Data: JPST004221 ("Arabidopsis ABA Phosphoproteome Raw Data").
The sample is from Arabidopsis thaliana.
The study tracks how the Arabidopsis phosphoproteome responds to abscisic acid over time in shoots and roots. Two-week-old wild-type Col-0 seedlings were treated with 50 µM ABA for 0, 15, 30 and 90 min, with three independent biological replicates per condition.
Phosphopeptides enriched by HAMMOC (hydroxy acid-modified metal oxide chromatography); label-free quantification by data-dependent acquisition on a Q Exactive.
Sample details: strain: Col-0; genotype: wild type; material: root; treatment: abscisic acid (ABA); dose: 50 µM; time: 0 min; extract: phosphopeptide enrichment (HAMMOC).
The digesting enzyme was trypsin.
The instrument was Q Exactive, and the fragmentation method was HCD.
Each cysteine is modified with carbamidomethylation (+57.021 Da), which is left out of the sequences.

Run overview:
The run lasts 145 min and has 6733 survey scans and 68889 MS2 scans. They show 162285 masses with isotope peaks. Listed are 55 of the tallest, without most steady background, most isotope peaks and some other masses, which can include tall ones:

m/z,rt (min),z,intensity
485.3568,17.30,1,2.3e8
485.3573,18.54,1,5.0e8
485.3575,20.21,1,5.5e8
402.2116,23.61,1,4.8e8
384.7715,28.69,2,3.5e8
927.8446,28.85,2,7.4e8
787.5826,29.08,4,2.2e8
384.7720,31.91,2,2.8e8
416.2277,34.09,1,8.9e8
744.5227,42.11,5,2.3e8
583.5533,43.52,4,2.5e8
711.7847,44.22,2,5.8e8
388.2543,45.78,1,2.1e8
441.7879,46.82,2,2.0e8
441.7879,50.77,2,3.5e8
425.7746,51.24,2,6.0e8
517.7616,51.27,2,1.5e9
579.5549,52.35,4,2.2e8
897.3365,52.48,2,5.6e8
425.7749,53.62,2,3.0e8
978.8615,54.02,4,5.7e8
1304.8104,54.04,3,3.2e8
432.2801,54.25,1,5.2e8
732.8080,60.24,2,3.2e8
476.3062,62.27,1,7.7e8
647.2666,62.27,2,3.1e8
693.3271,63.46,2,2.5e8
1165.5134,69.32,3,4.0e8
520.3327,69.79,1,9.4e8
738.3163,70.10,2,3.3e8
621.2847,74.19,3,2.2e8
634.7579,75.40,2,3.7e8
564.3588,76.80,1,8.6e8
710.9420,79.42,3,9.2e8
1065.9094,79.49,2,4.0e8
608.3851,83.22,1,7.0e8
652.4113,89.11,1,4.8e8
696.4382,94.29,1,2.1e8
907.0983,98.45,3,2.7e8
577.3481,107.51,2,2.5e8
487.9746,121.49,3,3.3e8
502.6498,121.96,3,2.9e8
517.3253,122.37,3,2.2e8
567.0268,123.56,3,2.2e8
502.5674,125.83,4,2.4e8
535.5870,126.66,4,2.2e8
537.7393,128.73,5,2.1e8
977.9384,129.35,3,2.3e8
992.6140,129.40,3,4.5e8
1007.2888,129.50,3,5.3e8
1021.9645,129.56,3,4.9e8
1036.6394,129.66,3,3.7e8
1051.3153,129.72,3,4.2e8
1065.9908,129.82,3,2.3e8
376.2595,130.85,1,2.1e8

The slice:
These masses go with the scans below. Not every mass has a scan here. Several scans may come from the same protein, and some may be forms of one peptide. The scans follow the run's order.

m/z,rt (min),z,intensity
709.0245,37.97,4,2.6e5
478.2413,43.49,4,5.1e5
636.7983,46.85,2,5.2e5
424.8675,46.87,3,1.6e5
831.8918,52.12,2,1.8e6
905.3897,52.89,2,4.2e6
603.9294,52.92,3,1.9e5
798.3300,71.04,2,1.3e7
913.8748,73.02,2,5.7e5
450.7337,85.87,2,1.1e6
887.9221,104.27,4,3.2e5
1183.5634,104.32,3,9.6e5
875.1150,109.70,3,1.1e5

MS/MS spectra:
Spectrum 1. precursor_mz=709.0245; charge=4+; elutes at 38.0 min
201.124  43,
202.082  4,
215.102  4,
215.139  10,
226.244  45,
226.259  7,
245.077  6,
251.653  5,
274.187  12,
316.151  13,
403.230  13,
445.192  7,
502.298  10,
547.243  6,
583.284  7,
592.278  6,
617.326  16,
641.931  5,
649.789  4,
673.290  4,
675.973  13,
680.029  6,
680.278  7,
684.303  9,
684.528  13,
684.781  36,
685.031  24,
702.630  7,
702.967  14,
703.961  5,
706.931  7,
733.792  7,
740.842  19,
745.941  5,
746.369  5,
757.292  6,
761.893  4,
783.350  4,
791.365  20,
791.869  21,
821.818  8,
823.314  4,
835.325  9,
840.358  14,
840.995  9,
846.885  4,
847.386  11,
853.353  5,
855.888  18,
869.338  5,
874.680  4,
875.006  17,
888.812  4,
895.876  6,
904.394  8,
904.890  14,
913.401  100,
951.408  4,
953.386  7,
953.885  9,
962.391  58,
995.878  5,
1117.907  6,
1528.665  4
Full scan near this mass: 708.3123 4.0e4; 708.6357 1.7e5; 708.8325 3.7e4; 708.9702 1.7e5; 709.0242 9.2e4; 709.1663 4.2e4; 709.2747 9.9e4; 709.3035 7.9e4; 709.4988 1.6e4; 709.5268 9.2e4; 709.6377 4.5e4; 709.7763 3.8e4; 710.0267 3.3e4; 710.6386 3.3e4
Peak labels:
mz,ion
684.78,p-H3PO4 4+ M+1
685.03,p-H3PO4 4+ M+2
617.33,y5
403.23,y3
684.53,p-H3PO4 4+
274.19,y2
215.14,b2
502.30,y4
821.82,b14 2+
547.24,y9-H3PO4 2+
757.29,b13 2+
746.37,y6
251.65,y4 2+
Assignment: ITSNNM(+15.99)DHHSCAEEYS(+79.97)DEDVEVR (0.85); or ITSNNM(+15.99)DHHSCAEEY(+79.97)SDEDVEVR (0.05)
The fragments leave the site open.

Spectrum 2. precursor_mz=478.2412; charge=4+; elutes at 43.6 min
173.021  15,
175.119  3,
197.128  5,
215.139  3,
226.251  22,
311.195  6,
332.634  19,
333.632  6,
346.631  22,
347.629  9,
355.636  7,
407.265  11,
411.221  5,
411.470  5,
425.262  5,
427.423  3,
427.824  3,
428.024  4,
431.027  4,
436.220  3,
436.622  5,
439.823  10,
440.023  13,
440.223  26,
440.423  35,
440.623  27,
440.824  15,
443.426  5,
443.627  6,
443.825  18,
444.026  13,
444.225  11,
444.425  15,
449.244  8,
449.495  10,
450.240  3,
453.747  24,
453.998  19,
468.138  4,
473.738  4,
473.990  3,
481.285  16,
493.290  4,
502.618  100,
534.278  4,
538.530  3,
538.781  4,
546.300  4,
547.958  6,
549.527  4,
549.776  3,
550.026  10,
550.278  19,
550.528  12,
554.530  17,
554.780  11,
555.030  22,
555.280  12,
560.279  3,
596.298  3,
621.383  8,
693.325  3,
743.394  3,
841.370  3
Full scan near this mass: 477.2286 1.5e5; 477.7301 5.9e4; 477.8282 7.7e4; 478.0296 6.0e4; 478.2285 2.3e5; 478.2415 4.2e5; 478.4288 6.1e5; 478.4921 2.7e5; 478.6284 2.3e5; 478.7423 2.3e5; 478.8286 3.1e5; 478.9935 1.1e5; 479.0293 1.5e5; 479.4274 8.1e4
Peak labels:
mz,ion
440.22,b8 2+
453.75,p-H3PO4 4+
454.00,p-H3PO4 4+ M+1
621.38,y5
311.20,y5 2+
425.26,y3
473.74,p-H2O 4+
546.30,y10-H3PO4 2+
473.99,p-H2O 4+ M+1
175.12,y1
596.30,b11-H3PO4 2+
Assignment: GLHYLHTGDS(+79.97)KPVIHR (0.60); or GLHYLHT(+79.97)GDSKPVIHR (0.25); or something unlisted (0.15)
The fragments leave the site open.

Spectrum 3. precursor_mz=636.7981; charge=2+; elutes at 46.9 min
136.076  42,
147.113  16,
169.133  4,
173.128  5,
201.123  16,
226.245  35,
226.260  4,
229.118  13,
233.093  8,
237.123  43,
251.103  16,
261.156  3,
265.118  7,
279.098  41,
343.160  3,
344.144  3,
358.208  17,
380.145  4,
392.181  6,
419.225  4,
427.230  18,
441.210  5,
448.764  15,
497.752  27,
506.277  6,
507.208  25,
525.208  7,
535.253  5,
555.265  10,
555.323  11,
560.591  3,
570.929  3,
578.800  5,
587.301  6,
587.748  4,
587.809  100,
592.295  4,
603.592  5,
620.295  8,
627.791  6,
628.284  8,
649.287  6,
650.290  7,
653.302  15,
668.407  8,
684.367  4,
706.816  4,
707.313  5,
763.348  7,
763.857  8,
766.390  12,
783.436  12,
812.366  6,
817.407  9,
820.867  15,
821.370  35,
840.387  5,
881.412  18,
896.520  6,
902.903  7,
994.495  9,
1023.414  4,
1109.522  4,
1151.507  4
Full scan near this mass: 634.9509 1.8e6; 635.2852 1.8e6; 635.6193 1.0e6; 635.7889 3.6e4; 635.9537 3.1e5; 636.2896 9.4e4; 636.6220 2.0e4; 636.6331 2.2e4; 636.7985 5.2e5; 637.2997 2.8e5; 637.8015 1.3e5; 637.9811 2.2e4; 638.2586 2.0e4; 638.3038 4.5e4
Peak labels:
mz,ion
587.81,p-H3PO4 2+
136.08,immonium Y
279.10,b2
497.75,y8 2+
507.21,b4
881.41,y7
427.23,y4-H3PO4
358.21,y3
251.10,a2
201.12,internal-DL-CO
147.11,y1
448.76,y8-H3PO4 2+
653.30,y5
229.12,internal-DL
766.39,y6
783.44,y7-H3PO4
555.32,y5-H3PO4
555.27,y9 2+
994.50,y8
817.41,b7-H3PO4
620.30,b5
628.28,p-NH3 2+
668.41,y6-H3PO4
525.21,y4
392.18,b3
506.28,y9-H3PO4 2+
627.79,p-H2O 2+
896.52,y8-H3PO4
441.21,y7 2+
592.30,a5
1109.52,y9
344.14,internal-DLD
261.16,y2
Assignment: YDLDIKS(+79.97)PNK (0.99)

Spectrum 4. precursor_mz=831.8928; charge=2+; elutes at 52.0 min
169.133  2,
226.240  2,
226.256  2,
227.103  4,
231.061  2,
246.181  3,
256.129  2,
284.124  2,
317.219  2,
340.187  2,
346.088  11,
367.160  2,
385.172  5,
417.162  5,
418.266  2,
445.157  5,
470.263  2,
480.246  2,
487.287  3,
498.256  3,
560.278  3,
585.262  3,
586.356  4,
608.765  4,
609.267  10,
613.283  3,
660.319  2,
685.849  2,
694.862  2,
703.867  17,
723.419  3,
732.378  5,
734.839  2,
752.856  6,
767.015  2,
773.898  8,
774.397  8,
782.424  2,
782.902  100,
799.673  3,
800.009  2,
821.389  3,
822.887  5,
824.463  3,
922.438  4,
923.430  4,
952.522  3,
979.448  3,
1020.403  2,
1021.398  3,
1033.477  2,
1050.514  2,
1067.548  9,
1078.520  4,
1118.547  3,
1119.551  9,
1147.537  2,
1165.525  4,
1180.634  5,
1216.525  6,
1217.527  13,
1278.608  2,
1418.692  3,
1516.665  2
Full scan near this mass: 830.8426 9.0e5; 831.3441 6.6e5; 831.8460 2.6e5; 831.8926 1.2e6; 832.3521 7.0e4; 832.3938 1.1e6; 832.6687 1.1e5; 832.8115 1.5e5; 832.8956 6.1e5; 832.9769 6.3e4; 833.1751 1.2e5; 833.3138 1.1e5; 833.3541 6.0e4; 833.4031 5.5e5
Peak labels:
mz,ion
782.90,p-H3PO4 2+
703.87,y13-H3PO4 2+
1067.55,y10-H3PO4
752.86,y13 2+
822.89,p-H2O 2+
732.38,y14-H3PO4 2+
385.17,b4
1180.63,y11-H3PO4
1165.53,y10
922.44,y8
227.10,internal-PE
586.36,y6-H3PO4
1078.52,b10
723.42,y7-H3PO4
246.18,y2
498.26,b5
952.52,y9-H3PO4
979.45,b9
487.29,y5-H3PO4
824.46,y8-H3PO4
613.28,b6
1418.69,b14-H3PO4
821.39,y7
585.26,y5
340.19,internal-PEL
470.26,a5
367.16,b4-H2O
1278.61,y11
317.22,y3
1516.67,b14
1147.54,b11-H3PO4
418.27,y4
1033.48,y9-NH3
480.25,b5-H2O
660.32,b13-H3PO4 2+
256.13,b3
284.12,internal-GPE
Assignment: TGPELDQTHVS(+79.97)TAVK (0.90); or TGPEIDQTHVS(+79.97)TAVK (0.05)
The I/L forms fit the peaks equally well.

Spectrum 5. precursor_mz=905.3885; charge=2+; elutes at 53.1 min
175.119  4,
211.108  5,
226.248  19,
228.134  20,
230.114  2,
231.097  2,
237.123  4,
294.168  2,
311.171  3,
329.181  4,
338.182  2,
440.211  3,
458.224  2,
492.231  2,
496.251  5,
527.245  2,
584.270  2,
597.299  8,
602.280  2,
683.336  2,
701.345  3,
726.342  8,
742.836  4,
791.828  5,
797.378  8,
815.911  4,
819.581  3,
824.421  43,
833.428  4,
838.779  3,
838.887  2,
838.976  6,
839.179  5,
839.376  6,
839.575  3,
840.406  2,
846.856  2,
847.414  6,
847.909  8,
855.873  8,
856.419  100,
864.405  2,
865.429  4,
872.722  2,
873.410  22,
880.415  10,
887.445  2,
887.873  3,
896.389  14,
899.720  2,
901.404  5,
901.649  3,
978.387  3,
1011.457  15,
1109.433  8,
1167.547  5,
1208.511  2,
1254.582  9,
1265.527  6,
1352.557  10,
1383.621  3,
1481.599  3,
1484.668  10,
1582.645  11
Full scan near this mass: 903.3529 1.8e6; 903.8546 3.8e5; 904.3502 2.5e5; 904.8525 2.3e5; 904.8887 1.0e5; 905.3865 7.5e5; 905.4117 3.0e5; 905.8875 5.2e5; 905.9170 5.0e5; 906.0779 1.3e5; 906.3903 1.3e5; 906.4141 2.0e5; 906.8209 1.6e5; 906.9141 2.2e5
Peak labels:
mz,ion
228.13,b2
1011.46,y9-H3PO4
896.39,p-H2O 2+
1582.65,y14
880.42,y8-H3PO4
1352.56,y12
1484.67,y14-H3PO4
1254.58,y12-H3PO4
1109.43,y9
726.34,y6
597.30,y5
797.38,y7
1265.53,y11
211.11,b2-NH3
1167.55,y11-H3PO4
496.25,y4
791.83,y14 2+
329.18,b3
742.84,y14-H3PO4 2+
175.12,y1
701.35,b7
440.21,b4-H2O
1481.60,y13
1383.62,y13-H3PO4
978.39,y8
311.17,b3-H2O
683.34,b7-H2O
846.86,y15-H2O 2+
458.22,b4
231.10,internal-TE
1208.51,y10
602.28,b6
338.18,y2
527.25,b5-H2O
230.11,internal-QT
584.27,b6-H2O
Assignment: VQTESGVMT(+79.97)AETGTYR (0.99)

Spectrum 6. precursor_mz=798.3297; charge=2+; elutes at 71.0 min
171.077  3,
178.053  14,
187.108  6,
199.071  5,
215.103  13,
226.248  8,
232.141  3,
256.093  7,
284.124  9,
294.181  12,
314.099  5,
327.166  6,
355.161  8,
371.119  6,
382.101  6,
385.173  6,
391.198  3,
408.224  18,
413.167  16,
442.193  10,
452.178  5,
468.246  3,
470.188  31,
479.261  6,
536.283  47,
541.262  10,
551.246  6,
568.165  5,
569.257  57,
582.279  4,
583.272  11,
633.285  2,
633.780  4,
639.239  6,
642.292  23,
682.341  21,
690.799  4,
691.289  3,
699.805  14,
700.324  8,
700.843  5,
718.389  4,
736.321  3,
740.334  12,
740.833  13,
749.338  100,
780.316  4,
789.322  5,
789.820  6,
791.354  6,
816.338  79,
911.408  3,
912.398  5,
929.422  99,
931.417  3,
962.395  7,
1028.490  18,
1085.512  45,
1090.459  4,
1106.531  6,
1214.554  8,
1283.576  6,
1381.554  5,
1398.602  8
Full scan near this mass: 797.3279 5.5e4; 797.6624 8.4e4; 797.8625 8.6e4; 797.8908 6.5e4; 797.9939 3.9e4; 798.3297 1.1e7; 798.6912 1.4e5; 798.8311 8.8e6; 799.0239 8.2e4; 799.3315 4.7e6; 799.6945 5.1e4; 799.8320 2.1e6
Peak labels: nothing assigned
Assignment: none found

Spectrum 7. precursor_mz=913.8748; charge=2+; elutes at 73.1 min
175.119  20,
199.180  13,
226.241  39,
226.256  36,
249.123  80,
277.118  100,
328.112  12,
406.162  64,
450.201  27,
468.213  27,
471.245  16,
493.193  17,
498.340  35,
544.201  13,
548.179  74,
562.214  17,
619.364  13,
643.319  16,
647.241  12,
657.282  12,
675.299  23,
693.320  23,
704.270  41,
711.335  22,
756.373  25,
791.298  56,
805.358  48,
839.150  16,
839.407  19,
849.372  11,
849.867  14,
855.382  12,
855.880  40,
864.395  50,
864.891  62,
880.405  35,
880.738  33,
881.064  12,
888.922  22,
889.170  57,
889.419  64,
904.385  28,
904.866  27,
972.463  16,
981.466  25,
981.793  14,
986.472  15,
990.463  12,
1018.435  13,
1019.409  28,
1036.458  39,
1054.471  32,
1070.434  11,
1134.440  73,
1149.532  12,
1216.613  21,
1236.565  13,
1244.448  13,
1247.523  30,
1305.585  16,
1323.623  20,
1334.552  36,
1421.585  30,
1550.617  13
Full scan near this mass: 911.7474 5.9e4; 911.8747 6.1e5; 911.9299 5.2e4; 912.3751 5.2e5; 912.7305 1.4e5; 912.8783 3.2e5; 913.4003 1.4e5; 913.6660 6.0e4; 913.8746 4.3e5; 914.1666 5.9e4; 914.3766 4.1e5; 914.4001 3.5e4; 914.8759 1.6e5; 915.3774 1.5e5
Peak labels:
mz,ion
277.12,b2
249.12,a2
548.18,y4
1134.44,y10
406.16,b3
864.89,p-H3PO4 2+
791.30,y7
704.27,y6
1334.55,y12
1421.59,y13
1247.52,y11
1019.41,y9
904.39,y8
904.87,p-H2O 2+
450.20,y4-H3PO4
675.30,b6-H2O
1323.62,y13-H3PO4
493.19,b4
562.21,b5-H2O
1018.44,b9-H2O
1550.62,y14
647.24,y5
1070.43,y10-CH4SO
Assignment: FEESSIDDLSGVSM(+15.99)S(+79.97)K (0.90); or FEESSIDDLSGVS(+79.97)M(+15.99)SK (0.10)
The fragments leave the site open.

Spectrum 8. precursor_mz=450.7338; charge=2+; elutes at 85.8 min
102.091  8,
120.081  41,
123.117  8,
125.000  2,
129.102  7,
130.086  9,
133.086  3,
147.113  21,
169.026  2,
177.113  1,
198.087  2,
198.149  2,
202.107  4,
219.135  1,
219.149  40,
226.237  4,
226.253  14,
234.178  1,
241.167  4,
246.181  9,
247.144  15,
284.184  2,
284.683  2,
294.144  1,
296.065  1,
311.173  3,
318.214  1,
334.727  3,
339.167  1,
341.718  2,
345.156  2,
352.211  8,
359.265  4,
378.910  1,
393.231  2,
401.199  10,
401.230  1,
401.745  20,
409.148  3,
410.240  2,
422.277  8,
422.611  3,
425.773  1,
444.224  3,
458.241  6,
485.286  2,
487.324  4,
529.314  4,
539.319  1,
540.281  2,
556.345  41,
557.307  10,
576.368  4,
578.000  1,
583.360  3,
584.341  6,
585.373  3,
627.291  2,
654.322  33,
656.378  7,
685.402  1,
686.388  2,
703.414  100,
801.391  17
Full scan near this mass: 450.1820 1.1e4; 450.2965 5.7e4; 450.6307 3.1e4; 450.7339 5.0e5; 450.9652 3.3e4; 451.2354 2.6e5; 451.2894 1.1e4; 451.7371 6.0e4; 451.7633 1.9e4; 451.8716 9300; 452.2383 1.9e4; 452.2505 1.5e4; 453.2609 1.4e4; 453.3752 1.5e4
Peak labels:
mz,ion
703.41,y6-H3PO4
556.35,y5-H3PO4
120.08,immonium F
219.15,a2
654.32,y5
147.11,y1
401.75,p-H3PO4 2+
801.39,y6
247.14,b2
557.31,b5-H3PO4
401.20,y6 2+
130.09,y1-NH3
246.18,y2
352.21,y6-H3PO4 2+
129.10,y1-H2O
656.38,b6-H3PO4
487.32,y4
359.27,y3
444.22,b4-H3PO4
409.15,internal-S(+79.97)QL
296.07,internal-S(+79.97)Q
Assignment: VFS(+79.97)QLVK (0.99)

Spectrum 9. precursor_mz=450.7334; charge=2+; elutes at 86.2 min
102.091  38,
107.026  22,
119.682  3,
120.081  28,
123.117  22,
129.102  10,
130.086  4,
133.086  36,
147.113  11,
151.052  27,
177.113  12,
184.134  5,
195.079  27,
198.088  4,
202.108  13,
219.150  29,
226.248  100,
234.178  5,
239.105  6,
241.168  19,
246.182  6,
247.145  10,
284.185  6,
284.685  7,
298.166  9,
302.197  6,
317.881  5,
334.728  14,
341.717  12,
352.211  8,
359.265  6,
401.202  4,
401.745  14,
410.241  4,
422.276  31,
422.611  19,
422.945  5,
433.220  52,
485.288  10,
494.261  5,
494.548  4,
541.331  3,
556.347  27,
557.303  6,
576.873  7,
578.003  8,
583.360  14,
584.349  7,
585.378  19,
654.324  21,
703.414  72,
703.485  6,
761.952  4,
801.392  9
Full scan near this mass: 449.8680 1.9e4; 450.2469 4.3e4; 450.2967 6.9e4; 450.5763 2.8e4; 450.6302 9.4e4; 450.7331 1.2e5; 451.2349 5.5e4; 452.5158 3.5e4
The same precursor as scan 8 and at about the same time. Shared peaks include that scan's b2, y1, y2, y3, y5, y6 and y6 2+.
Peak labels:
mz,ion
703.41,y6-H3PO4
219.15,a2
120.08,immonium F
556.35,y5-H3PO4
654.32,y5
401.75,p-H3PO4 2+
147.11,y1
129.10,y1-H2O
247.15,b2
801.39,y6
352.21,y6-H3PO4 2+
246.18,y2
359.27,y3
401.20,y6 2+
130.09,y1-NH3
Assignment: VFS(+79.97)QLVK (0.99)

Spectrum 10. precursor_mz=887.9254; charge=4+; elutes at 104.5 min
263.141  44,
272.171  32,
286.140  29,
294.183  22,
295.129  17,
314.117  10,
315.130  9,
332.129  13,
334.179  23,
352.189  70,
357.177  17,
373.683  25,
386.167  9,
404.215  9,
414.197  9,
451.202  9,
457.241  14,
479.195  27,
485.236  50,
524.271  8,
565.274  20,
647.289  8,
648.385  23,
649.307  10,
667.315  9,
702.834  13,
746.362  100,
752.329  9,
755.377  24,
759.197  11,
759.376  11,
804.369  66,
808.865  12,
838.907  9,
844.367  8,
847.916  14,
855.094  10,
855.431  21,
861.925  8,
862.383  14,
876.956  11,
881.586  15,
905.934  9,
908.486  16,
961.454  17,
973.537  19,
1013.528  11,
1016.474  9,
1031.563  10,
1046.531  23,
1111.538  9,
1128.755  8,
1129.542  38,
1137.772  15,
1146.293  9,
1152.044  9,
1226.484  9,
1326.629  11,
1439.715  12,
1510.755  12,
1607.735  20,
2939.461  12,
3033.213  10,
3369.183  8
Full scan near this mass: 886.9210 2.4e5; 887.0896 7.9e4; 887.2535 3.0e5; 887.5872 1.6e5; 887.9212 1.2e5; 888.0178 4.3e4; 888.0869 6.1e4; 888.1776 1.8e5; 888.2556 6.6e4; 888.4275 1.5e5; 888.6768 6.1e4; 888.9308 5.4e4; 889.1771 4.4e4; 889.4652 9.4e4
Peak labels:
mz,ion
746.36,y6
804.37,y15 2+
485.24,b6
1129.54,y11
272.17,y2
286.14,b3
479.20,internal-PSM(+15.99)F
373.68,y6 2+
755.38,y15-H3PO4 2+
648.39,y6-H3PO4
1607.74,y15
565.27,y11 2+
961.45,y9
357.18,b4
908.49,b10
457.24,a6
332.13,internal-PSM(+15.99)
314.12,internal-PSM(+15.99)-H2O
649.31,y5
1031.56,y11-H3PO4
1111.54,y11-H2O
414.20,b5
647.29,internal-PSM(+15.99)FPA
Assignment: DAVAGAPINVTGSASGSNSATIPSM(+15.99)FPAGSAPPLS(+79.97)PR (0.90)

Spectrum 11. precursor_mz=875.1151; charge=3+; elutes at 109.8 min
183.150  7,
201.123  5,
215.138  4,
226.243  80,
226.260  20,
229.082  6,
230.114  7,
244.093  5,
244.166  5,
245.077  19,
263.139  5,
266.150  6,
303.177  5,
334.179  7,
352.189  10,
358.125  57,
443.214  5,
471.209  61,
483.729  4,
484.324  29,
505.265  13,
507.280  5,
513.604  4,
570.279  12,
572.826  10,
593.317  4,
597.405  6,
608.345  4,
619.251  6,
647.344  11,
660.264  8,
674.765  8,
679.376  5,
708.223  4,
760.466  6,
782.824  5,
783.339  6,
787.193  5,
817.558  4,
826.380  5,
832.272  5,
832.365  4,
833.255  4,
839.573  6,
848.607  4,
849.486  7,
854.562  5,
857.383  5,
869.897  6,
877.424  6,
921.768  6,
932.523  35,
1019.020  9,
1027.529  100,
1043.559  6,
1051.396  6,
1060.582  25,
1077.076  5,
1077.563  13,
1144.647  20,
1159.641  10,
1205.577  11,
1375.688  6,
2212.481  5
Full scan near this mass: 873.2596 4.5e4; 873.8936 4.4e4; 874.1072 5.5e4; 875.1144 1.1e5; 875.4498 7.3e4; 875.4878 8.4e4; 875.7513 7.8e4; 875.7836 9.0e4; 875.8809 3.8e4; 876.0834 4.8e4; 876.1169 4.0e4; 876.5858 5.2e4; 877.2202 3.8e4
Peak labels:
mz,ion
1027.53,y20 2+
471.21,b4
358.13,b3
570.28,b5
1205.58,y11
647.34,y6
1019.02,y20-NH3 2+
1375.69,y13
266.15,internal-PPA
229.08,b2
1077.08,y21 2+
443.21,a4
303.18,y2
608.35,internal-PPATQL
Assignment: (+42.01)-ADEIVPPATQLAAVSLENDGSTVQR (0.90)

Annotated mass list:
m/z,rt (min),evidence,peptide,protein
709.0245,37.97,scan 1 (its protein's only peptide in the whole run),ITSNNM(+15.99)DHHSCAEEYS(+79.97)DEDVEVR (site uncertain),hypothetical protein (A0A7G2F0W6) (rests on one peptide)
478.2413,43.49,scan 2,GLHYLHTGDS(+79.97)KPVIHR (site uncertain),HERK1
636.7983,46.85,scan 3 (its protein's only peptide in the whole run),YDLDIKS(+79.97)PNK,ENO3 (rests on one peptide)
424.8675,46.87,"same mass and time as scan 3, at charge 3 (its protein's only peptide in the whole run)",YDLDIKS(+79.97)PNK,ENO3 (rests on one peptide)
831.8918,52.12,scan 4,TGPELDQTHVS(+79.97)TAVK,HERK1 (or a close relative)
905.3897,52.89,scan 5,VQTESGVMT(+79.97)AETGTYR,STY17
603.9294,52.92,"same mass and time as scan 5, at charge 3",VQTESGVMT(+79.97)AETGTYR,STY17
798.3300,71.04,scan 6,unassigned,-
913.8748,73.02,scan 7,FEESSIDDLSGVSM(+15.99)S(+79.97)K (site uncertain),HERK1
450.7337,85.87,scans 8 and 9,VFS(+79.97)QLVK,HERK1
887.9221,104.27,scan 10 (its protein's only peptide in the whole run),DAVAGAPINVTGSASGSNSATIPSM(+15.99)FPAGSAPPLS(+79.97)PR,B''BETA (or a close relative) (rests on one peptide)
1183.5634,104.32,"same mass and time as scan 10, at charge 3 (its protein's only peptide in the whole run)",DAVAGAPINVTGSASGSNSATIPSM(+15.99)FPAGSAPPLS(+79.97)PR,B''BETA (or a close relative) (rests on one peptide)
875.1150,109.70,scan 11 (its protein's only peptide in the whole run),(+42.01)-ADEIVPPATQLAAVSLENDGSTVQR,SYNC1 (rests on one peptide)

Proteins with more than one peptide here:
- Scans 2, 4, 7, 8 and 9: 4 peptides of Receptor-like protein kinase HERK 1 (HERK1, Q9LX66). These scans cover residues 593-608, 633-647 and 804-826 of its 830 residues. 1 of the peptides could also come from a close relative.